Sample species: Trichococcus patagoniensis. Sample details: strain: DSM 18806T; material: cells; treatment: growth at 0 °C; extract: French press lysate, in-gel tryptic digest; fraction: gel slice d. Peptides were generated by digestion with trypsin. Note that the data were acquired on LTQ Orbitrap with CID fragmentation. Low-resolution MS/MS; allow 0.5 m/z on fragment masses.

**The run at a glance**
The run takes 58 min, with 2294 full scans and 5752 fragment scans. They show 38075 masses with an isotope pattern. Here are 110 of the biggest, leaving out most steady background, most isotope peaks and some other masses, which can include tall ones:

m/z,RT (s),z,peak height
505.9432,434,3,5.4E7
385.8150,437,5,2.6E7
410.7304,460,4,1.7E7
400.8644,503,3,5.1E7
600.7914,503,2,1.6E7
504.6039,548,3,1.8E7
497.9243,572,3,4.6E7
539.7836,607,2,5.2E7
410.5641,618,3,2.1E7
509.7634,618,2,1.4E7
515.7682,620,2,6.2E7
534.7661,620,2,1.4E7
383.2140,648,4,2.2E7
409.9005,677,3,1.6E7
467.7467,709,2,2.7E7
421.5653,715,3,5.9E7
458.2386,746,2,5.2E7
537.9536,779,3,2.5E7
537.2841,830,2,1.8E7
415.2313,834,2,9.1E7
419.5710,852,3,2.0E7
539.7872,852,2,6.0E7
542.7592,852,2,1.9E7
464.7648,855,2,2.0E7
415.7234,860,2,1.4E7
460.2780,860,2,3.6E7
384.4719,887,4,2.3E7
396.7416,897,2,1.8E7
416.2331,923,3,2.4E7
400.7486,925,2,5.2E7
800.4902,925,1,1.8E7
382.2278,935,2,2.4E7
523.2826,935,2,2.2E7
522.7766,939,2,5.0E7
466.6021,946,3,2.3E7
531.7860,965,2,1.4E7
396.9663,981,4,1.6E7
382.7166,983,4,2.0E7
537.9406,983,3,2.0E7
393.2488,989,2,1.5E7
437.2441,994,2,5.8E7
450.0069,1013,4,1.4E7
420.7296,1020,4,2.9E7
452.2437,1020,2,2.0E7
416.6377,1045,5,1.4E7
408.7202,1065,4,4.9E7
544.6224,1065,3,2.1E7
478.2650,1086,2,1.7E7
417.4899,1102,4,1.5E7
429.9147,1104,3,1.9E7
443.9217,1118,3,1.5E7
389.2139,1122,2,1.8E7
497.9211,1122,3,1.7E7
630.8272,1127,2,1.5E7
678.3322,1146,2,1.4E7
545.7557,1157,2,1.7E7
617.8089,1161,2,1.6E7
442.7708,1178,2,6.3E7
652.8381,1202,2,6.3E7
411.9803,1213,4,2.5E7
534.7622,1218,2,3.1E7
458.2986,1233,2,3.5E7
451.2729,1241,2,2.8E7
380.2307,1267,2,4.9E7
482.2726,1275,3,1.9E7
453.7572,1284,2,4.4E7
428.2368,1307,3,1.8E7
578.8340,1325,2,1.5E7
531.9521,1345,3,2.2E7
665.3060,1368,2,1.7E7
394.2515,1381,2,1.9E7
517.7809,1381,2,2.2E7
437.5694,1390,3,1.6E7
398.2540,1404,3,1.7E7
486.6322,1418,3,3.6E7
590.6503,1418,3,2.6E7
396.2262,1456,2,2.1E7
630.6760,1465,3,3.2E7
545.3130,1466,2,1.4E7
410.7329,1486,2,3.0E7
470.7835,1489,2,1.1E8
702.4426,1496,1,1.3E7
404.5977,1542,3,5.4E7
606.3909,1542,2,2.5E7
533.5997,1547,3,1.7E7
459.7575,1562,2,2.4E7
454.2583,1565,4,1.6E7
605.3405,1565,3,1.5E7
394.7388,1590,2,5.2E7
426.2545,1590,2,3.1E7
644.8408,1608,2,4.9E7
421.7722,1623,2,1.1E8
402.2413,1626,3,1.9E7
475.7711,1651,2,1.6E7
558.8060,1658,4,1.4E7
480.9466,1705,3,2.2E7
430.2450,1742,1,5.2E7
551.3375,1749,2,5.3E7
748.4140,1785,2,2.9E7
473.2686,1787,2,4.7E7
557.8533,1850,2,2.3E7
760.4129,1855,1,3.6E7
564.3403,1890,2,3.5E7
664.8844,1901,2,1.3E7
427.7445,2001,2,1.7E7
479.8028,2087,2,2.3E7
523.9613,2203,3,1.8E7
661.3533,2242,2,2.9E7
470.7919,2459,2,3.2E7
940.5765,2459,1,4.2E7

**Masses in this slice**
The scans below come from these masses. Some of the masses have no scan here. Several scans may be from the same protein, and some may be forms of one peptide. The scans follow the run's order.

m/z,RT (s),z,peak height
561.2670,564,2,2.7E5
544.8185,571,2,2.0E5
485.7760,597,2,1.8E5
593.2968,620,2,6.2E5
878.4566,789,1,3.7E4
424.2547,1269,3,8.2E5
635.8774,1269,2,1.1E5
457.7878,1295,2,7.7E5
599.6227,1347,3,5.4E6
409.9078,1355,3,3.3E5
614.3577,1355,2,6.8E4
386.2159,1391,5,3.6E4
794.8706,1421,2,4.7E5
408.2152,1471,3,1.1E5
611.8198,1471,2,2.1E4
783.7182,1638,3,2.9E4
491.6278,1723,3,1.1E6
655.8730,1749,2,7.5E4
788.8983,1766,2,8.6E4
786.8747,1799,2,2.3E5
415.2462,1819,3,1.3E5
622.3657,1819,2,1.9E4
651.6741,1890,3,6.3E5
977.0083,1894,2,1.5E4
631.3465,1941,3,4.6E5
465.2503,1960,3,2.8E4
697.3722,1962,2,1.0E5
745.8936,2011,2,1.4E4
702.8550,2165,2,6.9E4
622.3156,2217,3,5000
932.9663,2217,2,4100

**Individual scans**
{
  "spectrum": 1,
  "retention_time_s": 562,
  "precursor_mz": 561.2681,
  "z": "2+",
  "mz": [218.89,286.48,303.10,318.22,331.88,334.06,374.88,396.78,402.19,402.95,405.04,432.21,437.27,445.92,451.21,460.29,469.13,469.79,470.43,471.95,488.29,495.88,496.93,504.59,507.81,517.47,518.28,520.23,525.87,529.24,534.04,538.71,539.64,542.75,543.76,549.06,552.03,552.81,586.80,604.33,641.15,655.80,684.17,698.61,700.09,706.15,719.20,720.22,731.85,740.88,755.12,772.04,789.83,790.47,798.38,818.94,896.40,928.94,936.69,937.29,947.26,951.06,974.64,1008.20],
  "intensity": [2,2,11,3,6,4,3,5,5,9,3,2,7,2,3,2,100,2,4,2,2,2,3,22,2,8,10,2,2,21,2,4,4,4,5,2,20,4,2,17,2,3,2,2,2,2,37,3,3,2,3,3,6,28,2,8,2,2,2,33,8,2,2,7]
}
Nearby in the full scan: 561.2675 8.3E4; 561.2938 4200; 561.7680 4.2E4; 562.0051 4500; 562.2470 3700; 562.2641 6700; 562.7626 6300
Likeliest peptide: IAM(+15.99)ADSDVQR, firm, 99%
Source protein: Imidazoleglycerol-phosphate dehydratase (hisB, A0A2T5ID97)
Annotated peaks:
  469.13 y8++
  719.20 y6
  937.29 y8
  790.47 y7
  504.59 y9++
  552.03 precursor-H2O++
  604.33 y5
  303.10 y2
  518.28 b5
  402.95 b4
  517.47 y4
  947.26 b9
  1008.20 y9
  402.19 y3

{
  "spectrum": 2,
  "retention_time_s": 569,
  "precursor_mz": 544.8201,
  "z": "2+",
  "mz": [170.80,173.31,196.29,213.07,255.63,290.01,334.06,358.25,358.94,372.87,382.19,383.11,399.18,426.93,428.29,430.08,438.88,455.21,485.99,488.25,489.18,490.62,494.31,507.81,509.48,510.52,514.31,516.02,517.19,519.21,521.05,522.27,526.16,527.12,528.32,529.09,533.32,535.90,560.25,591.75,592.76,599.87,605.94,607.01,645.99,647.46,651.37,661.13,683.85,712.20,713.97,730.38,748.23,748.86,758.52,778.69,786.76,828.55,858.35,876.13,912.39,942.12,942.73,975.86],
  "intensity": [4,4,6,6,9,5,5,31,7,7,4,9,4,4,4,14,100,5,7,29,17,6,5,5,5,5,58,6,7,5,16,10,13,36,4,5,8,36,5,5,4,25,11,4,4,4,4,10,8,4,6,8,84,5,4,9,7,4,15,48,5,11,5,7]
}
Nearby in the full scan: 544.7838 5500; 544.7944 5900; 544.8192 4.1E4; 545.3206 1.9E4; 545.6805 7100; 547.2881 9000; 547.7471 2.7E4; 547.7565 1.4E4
Likeliest peptide: IVKSGDASLAK, firm, 99%
Source protein: Iron-regulated ABC transporter ATPase subunit SufC (C8U37_1126, A0A2T5IIU6)
Annotated peaks:
  438.88 y9++
  748.23 y8
  876.13 y9
  535.90 precursor-H2O++
  488.25 y10++
  599.87 b6
  858.35 y9-H2O
  942.12 b10
  661.13 y7
  213.07 b2

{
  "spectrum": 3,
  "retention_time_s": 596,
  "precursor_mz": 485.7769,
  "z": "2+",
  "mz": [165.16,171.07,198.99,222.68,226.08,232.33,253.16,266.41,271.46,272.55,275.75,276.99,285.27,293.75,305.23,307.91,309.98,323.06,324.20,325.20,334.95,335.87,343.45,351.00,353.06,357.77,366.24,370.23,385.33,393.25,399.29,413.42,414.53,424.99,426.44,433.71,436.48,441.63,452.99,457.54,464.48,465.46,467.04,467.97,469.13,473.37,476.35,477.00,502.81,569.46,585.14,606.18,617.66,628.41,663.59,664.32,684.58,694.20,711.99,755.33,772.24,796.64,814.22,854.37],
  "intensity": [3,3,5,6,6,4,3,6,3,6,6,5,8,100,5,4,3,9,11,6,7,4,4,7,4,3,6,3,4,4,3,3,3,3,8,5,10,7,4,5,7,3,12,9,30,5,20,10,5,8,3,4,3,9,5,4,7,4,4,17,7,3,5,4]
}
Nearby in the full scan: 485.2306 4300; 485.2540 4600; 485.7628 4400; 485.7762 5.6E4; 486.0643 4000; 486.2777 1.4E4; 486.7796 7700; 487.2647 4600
Likeliest peptide: no peptide assigned

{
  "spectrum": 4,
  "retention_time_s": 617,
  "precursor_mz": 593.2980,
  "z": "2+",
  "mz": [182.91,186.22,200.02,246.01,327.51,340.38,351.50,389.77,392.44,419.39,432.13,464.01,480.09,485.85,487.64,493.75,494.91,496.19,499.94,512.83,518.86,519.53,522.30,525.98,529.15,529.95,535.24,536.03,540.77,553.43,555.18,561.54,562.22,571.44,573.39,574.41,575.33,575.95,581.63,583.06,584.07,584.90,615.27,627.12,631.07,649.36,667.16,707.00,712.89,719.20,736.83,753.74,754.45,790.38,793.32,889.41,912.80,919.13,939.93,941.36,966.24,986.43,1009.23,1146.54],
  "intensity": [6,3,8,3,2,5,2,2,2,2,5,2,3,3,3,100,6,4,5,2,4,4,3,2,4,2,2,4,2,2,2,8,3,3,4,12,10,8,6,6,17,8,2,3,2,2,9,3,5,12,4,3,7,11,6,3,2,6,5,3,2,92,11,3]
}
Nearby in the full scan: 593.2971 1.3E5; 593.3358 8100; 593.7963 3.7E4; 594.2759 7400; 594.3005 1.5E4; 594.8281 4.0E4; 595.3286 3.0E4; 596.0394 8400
Likeliest peptide: AQPVAEASGEAR, firm, 99%
Source protein: Uncharacterized protein (C8U37_11421, A0A2T5IHG7)
Annotated peaks:
  493.75 y10++
  986.43 y10
  584.07 precursor-H2O++
  719.20 y7
  790.38 y8
  667.16 b7
  200.02 b2
  754.45 b8
  793.32 b9-H2O
  182.91 b2-NH3
  432.13 y4
  889.41 y9
  246.01 y2
  649.36 b7-H2O

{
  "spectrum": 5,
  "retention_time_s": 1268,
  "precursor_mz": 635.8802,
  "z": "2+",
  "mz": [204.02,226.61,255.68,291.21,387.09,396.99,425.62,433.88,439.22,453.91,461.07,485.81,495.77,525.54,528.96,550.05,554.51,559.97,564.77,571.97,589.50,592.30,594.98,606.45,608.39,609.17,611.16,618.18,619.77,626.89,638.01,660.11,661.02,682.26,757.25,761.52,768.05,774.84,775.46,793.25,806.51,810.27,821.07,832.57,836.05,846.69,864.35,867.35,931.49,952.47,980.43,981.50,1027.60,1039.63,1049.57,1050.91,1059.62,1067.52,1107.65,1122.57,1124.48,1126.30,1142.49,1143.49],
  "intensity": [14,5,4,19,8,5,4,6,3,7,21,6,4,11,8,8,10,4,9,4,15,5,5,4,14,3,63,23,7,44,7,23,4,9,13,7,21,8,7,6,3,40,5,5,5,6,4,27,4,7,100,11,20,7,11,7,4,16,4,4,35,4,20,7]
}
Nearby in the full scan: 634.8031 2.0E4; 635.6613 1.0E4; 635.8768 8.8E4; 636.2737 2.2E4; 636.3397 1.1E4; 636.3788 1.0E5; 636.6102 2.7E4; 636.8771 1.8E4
Likeliest peptide: LIIRDAQGLSGK, firm, 99%
Source protein: PH (Pleckstrin Homology) domain-containing protein (C8U37_10571, A0A2T5IMY1)
Annotated peaks:
  980.43 b9
  611.16 b5
  626.89 precursor-H2O++
  810.27 b7
  1124.48 b11
  867.35 b8
  660.11 y7
  461.07 y5
  291.21 y3
  1067.52 b10
  204.02 y2
  757.25 y8-H2O
  981.50 b9 13C
  1049.57 b10-H2O
  682.26 b6
  387.09 y4-NH3
  952.47 a9
  793.25 b7-NH3
  931.49 y9
  661.02 y7 13C

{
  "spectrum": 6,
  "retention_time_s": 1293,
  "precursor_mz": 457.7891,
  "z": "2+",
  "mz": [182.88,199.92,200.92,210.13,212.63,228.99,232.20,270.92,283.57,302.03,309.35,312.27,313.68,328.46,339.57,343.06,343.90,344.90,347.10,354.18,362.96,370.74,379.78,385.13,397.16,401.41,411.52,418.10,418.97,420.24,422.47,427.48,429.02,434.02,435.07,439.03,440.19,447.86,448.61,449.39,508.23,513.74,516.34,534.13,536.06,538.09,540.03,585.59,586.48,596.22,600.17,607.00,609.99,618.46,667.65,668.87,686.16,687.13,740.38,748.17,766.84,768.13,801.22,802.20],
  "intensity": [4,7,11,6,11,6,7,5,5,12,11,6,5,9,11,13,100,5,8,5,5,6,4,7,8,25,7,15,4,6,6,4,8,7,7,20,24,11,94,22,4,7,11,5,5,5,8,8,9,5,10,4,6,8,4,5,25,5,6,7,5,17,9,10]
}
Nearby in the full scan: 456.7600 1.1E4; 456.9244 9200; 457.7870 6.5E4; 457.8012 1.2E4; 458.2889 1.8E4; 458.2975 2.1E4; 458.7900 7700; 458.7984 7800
Likeliest peptide: not identified

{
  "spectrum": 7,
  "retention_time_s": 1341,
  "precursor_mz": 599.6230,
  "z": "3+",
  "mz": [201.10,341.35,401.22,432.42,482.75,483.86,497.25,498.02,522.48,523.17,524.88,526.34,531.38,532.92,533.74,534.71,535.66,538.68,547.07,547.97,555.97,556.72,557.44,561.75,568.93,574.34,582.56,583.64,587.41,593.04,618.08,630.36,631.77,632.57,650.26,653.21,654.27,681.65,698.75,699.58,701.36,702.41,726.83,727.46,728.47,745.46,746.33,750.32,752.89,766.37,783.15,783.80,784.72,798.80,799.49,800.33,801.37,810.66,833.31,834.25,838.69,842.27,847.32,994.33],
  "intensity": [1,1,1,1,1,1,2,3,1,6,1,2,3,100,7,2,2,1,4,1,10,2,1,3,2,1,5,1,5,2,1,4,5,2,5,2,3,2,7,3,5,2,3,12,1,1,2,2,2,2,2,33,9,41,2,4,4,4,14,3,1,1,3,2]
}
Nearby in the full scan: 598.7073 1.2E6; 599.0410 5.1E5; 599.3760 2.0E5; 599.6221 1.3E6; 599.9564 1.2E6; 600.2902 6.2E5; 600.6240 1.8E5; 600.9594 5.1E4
Likeliest peptide: unknown

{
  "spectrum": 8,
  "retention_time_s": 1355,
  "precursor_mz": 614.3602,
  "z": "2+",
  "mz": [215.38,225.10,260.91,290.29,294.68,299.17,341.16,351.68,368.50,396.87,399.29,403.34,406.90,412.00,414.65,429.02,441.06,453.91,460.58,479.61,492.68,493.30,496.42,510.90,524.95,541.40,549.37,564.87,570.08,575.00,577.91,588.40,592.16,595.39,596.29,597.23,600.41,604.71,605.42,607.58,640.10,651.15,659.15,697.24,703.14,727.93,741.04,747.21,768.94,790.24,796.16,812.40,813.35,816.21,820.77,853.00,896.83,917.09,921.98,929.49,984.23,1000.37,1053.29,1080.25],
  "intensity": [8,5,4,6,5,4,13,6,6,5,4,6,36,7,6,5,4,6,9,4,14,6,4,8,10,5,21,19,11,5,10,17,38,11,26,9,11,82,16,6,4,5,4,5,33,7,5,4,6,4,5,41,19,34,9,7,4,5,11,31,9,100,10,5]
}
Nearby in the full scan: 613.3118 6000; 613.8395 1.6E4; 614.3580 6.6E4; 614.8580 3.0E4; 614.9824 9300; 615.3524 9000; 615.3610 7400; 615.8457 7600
Likeliest peptide: VKAILDNAIDR, firm, 99%
Source protein: Ribosome-recycling factor (frr, A0A2T5IKA4)
Annotated peaks:
  1000.37 y9
  816.21 y7
  703.14 y6
  929.49 y8
  564.87 y10++
  605.42 precursor-H2O++
  570.08 y5-H2O
  1053.29 b10
  412.00 b4
  294.68 y5++
  640.10 b6
  299.17 b3

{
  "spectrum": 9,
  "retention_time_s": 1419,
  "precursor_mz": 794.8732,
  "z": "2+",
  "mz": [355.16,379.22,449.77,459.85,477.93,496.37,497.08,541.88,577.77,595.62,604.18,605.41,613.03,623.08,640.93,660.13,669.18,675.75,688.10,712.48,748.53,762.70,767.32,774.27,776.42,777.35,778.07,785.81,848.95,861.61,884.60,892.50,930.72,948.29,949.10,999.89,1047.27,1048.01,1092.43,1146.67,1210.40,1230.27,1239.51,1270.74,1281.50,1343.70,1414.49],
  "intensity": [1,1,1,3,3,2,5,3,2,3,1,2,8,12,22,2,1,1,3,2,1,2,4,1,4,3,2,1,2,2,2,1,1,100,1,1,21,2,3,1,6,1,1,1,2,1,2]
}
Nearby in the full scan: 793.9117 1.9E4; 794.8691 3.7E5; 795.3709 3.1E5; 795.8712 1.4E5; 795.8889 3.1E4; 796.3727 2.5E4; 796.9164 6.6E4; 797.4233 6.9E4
Likeliest peptide: YGSAYVPM(+15.99)DETLAR, firm, 99%
Source protein: Imidazoleglycerol-phosphate dehydratase (hisB, A0A2T5ID97)
Annotated peaks:
  948.29 y8
  640.93 b6 or y11++
  1047.27 y9
  623.08 b6-H2O
  613.03 a6
  1210.40 y10
  541.88 b5
  1281.50 y11
  949.10 y8 13C

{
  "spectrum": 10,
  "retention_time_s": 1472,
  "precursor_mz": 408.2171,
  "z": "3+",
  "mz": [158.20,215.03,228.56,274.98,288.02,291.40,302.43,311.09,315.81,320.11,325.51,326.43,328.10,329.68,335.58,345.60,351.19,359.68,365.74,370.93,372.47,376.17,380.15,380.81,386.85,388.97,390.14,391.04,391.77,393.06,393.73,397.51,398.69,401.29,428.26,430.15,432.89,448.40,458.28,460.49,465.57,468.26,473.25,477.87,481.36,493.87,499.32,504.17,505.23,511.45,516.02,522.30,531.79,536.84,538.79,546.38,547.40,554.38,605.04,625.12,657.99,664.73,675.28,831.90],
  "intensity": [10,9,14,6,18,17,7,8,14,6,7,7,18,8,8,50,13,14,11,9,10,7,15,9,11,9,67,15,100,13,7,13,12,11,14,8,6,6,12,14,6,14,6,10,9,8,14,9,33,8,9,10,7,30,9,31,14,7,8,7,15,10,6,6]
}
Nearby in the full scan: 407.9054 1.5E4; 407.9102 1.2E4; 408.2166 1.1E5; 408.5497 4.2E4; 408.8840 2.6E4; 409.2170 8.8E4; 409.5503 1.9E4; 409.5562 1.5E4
Likeliest peptide: MRLM(+15.99)GLDVGSK, firm, 98%
Source protein: Putative pre-16S rRNA nuclease (C8U37_101184, A0A2T5IR99)
Annotated peaks:
  390.14 y4
  505.23 y5
  546.38 y10++
  288.02 b2
  391.04 y4 13C
  359.68 b6++
  468.26 y9++
  401.29 b3
  538.79 b10++
  675.28 y7

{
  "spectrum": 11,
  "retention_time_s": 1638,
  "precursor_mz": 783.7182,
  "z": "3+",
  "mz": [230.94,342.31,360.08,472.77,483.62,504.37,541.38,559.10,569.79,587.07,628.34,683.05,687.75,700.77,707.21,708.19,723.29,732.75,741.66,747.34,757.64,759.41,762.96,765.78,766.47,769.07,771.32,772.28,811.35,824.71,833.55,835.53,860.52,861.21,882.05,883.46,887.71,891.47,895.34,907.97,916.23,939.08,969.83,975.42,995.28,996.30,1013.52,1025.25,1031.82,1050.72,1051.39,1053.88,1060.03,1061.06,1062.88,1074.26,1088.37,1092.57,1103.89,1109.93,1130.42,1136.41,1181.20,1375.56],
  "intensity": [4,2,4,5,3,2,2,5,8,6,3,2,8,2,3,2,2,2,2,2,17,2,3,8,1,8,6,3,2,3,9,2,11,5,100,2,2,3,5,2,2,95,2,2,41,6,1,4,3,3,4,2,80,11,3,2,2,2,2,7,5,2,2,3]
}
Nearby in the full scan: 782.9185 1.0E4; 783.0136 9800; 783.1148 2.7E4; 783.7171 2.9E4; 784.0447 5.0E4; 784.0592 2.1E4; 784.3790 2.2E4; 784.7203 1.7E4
Likeliest peptide: TEEINPQYSQEELENIKER, firm, 99%
Source protein: Metal-sulfur cluster biosynthetic enzyme (C8U37_1265, A0A2T5IAD0)
Annotated peaks:
  882.05 y14++
  939.08 y15++
  1060.03 y17++
  995.28 y16++
  833.55 y13++
  687.75 y11++
  771.32 y6-NH3
  587.07 b5
  559.10 a5
  360.08 b3
  230.94 b2
  883.46 y7-H2O

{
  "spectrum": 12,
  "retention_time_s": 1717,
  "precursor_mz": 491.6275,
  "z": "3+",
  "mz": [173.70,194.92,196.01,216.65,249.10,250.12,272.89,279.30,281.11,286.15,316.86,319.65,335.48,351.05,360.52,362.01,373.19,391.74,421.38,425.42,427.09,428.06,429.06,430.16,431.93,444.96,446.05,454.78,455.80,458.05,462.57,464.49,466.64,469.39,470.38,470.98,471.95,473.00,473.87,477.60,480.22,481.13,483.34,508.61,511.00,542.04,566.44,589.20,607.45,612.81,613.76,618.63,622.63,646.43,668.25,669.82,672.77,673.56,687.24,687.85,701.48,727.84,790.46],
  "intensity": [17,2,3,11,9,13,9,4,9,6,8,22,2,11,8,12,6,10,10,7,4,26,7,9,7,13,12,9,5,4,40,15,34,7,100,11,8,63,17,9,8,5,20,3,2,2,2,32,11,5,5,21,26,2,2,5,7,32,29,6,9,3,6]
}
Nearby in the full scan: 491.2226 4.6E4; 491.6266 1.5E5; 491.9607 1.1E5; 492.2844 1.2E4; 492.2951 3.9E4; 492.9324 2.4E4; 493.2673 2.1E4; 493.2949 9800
Likeliest peptide: not identified

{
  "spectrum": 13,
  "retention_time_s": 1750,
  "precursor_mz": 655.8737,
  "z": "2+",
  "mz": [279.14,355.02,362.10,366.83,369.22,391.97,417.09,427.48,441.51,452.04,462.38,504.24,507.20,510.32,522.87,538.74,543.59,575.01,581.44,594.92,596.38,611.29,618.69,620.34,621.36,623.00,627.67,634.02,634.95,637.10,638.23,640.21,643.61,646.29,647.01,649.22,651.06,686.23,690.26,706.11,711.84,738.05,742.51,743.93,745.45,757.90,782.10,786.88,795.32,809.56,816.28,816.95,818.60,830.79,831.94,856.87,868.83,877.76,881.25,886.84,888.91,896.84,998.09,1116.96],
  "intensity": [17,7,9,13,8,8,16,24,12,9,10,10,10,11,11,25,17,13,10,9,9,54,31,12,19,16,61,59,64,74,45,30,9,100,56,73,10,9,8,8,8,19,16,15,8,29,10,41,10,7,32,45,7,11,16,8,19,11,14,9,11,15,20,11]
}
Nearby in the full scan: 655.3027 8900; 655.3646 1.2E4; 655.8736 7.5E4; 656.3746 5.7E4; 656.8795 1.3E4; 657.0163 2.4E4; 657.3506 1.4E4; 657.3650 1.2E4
Likeliest peptide: no peptide assigned

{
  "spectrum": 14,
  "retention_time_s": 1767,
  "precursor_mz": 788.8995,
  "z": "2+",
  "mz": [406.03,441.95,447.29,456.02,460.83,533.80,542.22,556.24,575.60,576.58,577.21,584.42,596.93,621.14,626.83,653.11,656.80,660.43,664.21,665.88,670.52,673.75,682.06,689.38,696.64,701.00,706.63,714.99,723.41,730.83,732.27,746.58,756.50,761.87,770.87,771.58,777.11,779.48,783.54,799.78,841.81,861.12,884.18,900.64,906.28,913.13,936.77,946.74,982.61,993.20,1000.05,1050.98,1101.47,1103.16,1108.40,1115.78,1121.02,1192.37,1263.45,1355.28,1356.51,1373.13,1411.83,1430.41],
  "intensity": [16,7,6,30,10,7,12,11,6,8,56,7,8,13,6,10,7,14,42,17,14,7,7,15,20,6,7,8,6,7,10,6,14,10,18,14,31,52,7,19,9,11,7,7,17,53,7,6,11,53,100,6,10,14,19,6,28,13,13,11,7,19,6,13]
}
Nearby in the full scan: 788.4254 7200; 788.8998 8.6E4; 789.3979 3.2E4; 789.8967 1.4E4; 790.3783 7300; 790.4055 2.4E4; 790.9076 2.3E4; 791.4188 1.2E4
Likeliest peptide: LAEAAQSELSPFEGK, firm, 99%
Source protein: Short-subunit dehydrogenase (C8U37_10686, A0A2T5IMA9)
Annotated peaks:
  1000.05 b10
  577.21 y5
  993.20 y9
  913.13 b9
  779.48 precursor-H2O++
  664.21 y6
  777.11 y7
  456.02 b5
  696.64 y13++
  906.28 y8
  1430.41 b14
  1192.37 y11
  1263.45 y12
  1355.28 b13-H2O
  653.11 b7-H2O
  732.27 y14++
  596.93 y11++

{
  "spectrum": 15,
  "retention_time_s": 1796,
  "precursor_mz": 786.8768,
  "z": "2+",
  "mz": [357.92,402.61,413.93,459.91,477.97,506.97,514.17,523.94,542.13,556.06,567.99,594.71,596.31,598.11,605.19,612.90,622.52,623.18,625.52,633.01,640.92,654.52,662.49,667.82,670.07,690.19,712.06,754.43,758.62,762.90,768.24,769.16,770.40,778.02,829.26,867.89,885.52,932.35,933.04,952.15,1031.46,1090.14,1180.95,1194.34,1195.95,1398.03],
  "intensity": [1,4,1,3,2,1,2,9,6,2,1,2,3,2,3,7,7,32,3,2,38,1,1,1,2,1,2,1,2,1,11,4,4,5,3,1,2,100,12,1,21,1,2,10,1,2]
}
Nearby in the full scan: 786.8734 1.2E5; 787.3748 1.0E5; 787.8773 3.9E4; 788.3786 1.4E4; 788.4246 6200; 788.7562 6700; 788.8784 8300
Compared with scan 9, this peptide measures about 15.99 Da lighter. Shared peaks include scan 9's b5. Moved by the same mass: that scan's y8 to 932.35, y9 to 1031.46, y10 to 1194.34.
Likeliest peptide: YGSAYVPMDETLAR, good, 90%
Source protein: Imidazoleglycerol-phosphate dehydratase (hisB, A0A2T5ID97)
Annotated peaks:
  932.35 y8
  640.92 b6
  623.18 b6-H2O
  1031.46 y9
  1194.34 y10
  523.94 b5-H2O
  542.13 b5
  459.91 y4
  514.17 a5

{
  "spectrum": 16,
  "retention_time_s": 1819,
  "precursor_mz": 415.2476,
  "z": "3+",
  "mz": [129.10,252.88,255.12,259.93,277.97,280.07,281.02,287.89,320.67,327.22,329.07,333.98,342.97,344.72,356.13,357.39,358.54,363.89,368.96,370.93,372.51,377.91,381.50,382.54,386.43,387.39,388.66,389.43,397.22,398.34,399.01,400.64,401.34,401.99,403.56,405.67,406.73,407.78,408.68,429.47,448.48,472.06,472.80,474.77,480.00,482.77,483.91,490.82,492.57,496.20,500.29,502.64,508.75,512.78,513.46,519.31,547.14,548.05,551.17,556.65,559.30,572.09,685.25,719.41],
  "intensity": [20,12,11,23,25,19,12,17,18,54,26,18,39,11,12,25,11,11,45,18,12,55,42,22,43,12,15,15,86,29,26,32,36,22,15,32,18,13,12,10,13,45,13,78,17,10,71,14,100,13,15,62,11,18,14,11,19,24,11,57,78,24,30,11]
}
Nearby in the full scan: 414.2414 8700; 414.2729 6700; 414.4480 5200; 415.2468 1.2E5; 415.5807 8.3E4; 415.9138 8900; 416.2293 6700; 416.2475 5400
Likeliest peptide: MKPSQLSAILR, firm, 99%
Source protein: Uncharacterized protein YkuJ (C8U37_10195, A0A2T5IR31)
Annotated peaks:
  492.57 y9++
  559.30 y5
  556.65 y10++
  472.06 y4
  386.43 b7++
  342.97 b6++
  401.34 y3
  400.64 y7++
  685.25 b6
  329.07 a3
  572.09 b5
  259.93 b2
  280.07 y5++

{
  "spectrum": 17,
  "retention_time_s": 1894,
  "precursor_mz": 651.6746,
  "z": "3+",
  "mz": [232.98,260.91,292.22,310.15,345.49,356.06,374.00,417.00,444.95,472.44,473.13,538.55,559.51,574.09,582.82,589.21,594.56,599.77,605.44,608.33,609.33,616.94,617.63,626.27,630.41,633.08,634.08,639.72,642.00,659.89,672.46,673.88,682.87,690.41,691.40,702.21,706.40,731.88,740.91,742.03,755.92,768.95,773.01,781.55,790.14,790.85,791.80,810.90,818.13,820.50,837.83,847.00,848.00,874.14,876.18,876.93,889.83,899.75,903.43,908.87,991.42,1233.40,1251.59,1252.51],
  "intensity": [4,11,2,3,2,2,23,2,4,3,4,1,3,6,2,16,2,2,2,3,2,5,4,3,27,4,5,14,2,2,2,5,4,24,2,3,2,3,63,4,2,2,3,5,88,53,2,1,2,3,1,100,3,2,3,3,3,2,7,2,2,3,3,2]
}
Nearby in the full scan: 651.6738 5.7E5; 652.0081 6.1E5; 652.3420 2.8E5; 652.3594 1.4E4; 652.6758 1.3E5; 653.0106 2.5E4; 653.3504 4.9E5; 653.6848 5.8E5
Likeliest peptide: M(+15.99)LLVTPYDKSSIGDIER, firm, 99%
Source protein: Ribosome-recycling factor (frr, A0A2T5IKA4)
Annotated peaks:
  847.00 y15++
  790.14 y14++
  740.91 y13++
  690.41 y12++
  374.00 b3
  589.21 y5
  260.91 b2
  903.43 y16++
  673.88 b12-H2O++
  232.98 a2
  473.13 b4
  682.87 b12++
  702.21 y6
  731.88 y13-H2O++
  626.27 b11++
  876.18 y8
  1233.40 b11-H2O
  1251.59 b11
  889.83 b16++
  582.82 b10++
  1252.51 b11 13C

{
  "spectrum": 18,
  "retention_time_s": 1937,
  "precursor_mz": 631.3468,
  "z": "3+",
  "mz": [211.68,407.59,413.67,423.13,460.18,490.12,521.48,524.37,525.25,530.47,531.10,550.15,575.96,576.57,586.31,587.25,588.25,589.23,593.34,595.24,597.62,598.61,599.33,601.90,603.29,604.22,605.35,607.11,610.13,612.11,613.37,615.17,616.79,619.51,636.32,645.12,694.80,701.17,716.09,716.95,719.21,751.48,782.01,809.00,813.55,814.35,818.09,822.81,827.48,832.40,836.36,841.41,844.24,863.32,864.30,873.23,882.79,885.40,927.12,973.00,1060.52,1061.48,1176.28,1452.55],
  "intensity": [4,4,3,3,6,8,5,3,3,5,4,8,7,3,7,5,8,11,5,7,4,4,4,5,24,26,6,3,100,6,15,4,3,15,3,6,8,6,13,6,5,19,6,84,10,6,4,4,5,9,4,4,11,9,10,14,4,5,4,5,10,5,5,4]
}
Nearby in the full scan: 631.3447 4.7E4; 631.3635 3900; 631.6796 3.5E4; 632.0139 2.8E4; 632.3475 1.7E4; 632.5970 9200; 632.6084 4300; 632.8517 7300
Likeliest peptide: M(+15.99)KDLQSLSEQILNKTK, firm, 99%
Source protein: V/A-type H+-transporting ATPase subunit E (C8U37_101251, A0A2T5IRI2)
Annotated peaks:
  809.00 y14++
  604.22 a5
  603.29 y5
  751.48 y13++
  873.23 y15++ or b15++
  716.09 y6
  844.24 y7
  589.23 b10++
  1060.52 y9
  832.40 b7
  490.12 y4
  694.80 y12++
  586.31 y5-NH3
  716.95 y6 13C
  460.18 b8++
  701.17 b6-H2O
  645.12 b11++
  1061.48 y9 13C
  1176.28 b10
  827.48 y7-NH3
  719.21 b6
  822.81 b14++
  615.17 b5-NH3

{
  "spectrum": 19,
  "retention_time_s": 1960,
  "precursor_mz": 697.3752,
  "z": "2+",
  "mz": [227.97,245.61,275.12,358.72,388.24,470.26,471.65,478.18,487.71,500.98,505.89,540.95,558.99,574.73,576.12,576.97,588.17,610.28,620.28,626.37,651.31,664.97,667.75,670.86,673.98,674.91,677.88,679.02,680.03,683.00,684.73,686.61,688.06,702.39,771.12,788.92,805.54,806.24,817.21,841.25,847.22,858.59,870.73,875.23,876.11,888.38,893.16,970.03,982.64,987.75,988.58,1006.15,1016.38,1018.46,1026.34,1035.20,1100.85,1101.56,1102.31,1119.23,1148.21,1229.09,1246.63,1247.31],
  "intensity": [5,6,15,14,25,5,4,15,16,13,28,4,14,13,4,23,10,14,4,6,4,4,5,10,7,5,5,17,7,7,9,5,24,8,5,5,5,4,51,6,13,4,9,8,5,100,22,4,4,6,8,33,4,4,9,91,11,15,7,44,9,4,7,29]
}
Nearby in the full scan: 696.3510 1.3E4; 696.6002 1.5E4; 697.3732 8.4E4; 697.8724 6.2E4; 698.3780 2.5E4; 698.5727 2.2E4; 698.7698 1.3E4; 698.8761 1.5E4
Likeliest peptide: SSALFADNSLIQK, firm, 99%
Source protein: Uncharacterized protein (C8U37_11421, A0A2T5IHG7)
Annotated peaks:
  888.38 y8
  1035.20 y9
  817.21 y7
  1119.23 b11
  1006.15 b10
  1247.31 b12
  505.89 b5
  388.24 y3
  688.06 precursor-H2O++
  576.97 b6
  893.16 b9
  275.12 y2
  610.28 y11++
  558.99 b6-H2O
  358.72 b4
  574.73 y10++
  500.98 y4
  588.17 y5
  1148.21 y10
  875.23 b9-H2O
  673.98 b7-H2O
  788.92 b8-NH3
  227.97 b3-H2O
  806.24 b8

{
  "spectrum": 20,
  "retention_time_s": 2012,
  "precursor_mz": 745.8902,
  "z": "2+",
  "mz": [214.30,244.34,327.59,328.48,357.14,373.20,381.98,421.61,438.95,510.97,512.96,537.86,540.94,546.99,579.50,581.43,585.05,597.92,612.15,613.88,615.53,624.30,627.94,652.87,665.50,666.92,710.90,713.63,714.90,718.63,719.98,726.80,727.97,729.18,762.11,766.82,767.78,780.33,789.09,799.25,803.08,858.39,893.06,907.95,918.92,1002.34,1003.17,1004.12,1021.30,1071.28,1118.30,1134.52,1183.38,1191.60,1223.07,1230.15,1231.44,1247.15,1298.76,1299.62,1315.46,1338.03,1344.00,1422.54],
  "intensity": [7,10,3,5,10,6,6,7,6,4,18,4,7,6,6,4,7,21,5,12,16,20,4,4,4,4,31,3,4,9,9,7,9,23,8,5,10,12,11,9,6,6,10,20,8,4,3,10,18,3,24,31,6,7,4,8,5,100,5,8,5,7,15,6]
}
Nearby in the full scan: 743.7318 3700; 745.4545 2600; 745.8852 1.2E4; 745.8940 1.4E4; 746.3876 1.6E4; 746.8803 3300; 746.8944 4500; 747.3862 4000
Likeliest peptide: NEILQLM(+15.99)M(+15.99)IEPK, firm, 99%
Source protein: Iron-regulated ABC transporter ATPase subunit SufC (C8U37_1126, A0A2T5IIU6)
Annotated peaks:
  710.90 b6
  1134.52 y9
  1118.30 b9
  597.92 b5
  624.30 y10++
  1021.30 y8
  780.33 y6
  893.06 y7
  357.14 b3
  762.11 y6-H2O
  858.39 b7
  373.20 y3

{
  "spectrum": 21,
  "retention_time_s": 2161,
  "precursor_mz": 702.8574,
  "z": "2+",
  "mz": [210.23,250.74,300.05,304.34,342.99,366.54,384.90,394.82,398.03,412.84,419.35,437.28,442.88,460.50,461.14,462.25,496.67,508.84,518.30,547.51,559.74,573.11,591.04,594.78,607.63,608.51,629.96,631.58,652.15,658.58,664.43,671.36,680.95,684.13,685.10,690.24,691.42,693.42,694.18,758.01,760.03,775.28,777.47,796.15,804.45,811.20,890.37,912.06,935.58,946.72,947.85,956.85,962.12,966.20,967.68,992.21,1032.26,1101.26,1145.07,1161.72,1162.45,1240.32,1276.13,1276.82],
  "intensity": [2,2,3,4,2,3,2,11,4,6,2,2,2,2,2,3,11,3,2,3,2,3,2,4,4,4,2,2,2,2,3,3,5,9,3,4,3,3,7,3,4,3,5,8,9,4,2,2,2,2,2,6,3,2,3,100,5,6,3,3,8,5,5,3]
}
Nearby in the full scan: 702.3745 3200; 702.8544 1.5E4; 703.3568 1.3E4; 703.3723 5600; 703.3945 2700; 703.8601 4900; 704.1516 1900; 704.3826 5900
Likeliest peptide: ELGLPVDYVDER, firm, 99%
Source protein: Putative pre-16S rRNA nuclease (C8U37_101184, A0A2T5IR99)
Annotated peaks:
  992.21 y8
  496.67 y8++
  394.82 b4-H2O
  796.15 y6
  1162.45 y10
  1101.26 b10
  680.95 y5
  300.05 b3
  384.90 a4

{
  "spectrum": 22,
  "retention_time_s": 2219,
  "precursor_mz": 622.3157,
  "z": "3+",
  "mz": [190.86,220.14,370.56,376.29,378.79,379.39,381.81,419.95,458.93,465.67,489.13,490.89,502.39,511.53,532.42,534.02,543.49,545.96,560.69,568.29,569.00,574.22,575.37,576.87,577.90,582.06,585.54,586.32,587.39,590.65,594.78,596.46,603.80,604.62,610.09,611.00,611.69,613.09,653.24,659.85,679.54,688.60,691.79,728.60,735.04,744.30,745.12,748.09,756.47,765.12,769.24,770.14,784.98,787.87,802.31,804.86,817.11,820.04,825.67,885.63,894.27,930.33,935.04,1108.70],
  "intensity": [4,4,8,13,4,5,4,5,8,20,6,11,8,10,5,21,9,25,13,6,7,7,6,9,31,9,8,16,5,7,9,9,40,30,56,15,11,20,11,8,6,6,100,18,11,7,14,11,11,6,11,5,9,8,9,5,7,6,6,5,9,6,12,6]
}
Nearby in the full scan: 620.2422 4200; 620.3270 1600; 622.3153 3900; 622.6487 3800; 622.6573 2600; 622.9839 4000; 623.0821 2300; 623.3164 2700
Likeliest peptide: TIEESDLFSSPVAINSR, good, 90%
Source protein: Phosphoserine aminotransferase (serC, A0A2T5IN74)
Annotated peaks:
  603.80 b11++
  465.67 y9++
  376.29 y3
  653.24 y12++ or b12++
  756.47 y7
  802.31 b15++
  594.78 b11-H2O++
  817.11 y15-H2O++
  378.79 y7++

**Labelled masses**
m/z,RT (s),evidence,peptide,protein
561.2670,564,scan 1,IAM(+15.99)ADSDVQR,hisB
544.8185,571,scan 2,IVKSGDASLAK,Iron-regulated ABC transporter ATPase subunit SufC (A0A2T5IIU6)
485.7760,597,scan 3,unlabelled,-
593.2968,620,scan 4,AQPVAEASGEAR,Uncharacterized protein (A0A2T5IHG7)
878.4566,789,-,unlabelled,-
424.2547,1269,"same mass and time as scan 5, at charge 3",LIIRDAQGLSGK,PH (Pleckstrin Homology) domain-containing protein (A0A2T5IMY1)
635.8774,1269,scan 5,LIIRDAQGLSGK,PH (Pleckstrin Homology) domain-containing protein (A0A2T5IMY1)
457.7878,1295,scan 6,unlabelled,-
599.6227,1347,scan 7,unlabelled,-
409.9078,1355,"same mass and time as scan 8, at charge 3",VKAILDNAIDR,frr
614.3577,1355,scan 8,VKAILDNAIDR,frr
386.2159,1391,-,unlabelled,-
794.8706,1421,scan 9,YGSAYVPM(+15.99)DETLAR,hisB
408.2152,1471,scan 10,MRLM(+15.99)GLDVGSK,Putative pre-16S rRNA nuclease (A0A2T5IR99)
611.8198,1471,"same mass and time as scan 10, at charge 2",MRLM(+15.99)GLDVGSK,Putative pre-16S rRNA nuclease (A0A2T5IR99)
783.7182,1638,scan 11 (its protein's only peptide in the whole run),TEEINPQYSQEELENIKER,Metal-sulfur cluster biosynthetic enzyme (A0A2T5IAD0) (rests on one peptide)
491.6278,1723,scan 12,unlabelled,-
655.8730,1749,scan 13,unlabelled,-
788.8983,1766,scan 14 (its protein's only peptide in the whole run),LAEAAQSELSPFEGK,Short-subunit dehydrogenase (A0A2T5IMA9) (rests on one peptide)
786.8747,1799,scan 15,YGSAYVPMDETLAR,hisB
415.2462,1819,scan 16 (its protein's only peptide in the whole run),MKPSQLSAILR,Uncharacterized protein YkuJ (A0A2T5IR31) (rests on one peptide)
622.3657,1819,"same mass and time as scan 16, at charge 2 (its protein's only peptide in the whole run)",MKPSQLSAILR,Uncharacterized protein YkuJ (A0A2T5IR31) (rests on one peptide)
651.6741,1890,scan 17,M(+15.99)LLVTPYDKSSIGDIER,frr
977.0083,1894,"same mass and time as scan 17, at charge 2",M(+15.99)LLVTPYDKSSIGDIER,frr
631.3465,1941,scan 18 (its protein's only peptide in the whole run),M(+15.99)KDLQSLSEQILNKTK,V/A-type H+-transporting ATPase subunit E (A0A2T5IRI2) (rests on one peptide)
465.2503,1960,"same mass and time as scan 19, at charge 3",SSALFADNSLIQK,Uncharacterized protein (A0A2T5IHG7)
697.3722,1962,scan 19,SSALFADNSLIQK,Uncharacterized protein (A0A2T5IHG7)
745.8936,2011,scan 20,NEILQLM(+15.99)M(+15.99)IEPK,Iron-regulated ABC transporter ATPase subunit SufC (A0A2T5IIU6)
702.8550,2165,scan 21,ELGLPVDYVDER,Putative pre-16S rRNA nuclease (A0A2T5IR99)
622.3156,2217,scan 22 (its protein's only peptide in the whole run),TIEESDLFSSPVAINSR,serC (rests on one peptide)
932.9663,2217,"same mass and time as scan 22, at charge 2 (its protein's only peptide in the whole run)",TIEESDLFSSPVAINSR,serC (rests on one peptide)

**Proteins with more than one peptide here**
- Scans 1, 9 and 15: 2 peptides of Imidazoleglycerol-phosphate dehydratase (hisB, A0A2T5ID97). These scans cover residues 89-102 and 174-183 of its 192 residues.
- Scans 2 and 20: 2 peptides of Iron-regulated ABC transporter ATPase subunit SufC (C8U37_1126, A0A2T5IIU6). These scans cover residues 154-165 and 224-234 of its 257 residues.
- Scans 4 and 19: 2 peptides of Uncharacterized protein (C8U37_11421, A0A2T5IHG7). These scans cover residues 15-26 and 40-52 of its 164 residues.
- Scans 8 and 17: 2 peptides of Ribosome-recycling factor (frr, A0A2T5IKA4). These scans cover residues 2-12 and 64-80 of its 185 residues.
- Scans 10 and 21: 2 peptides of Putative pre-16S rRNA nuclease (C8U37_101184, A0A2T5IR99). These scans cover residues 1-11 and 86-97 of its 138 residues.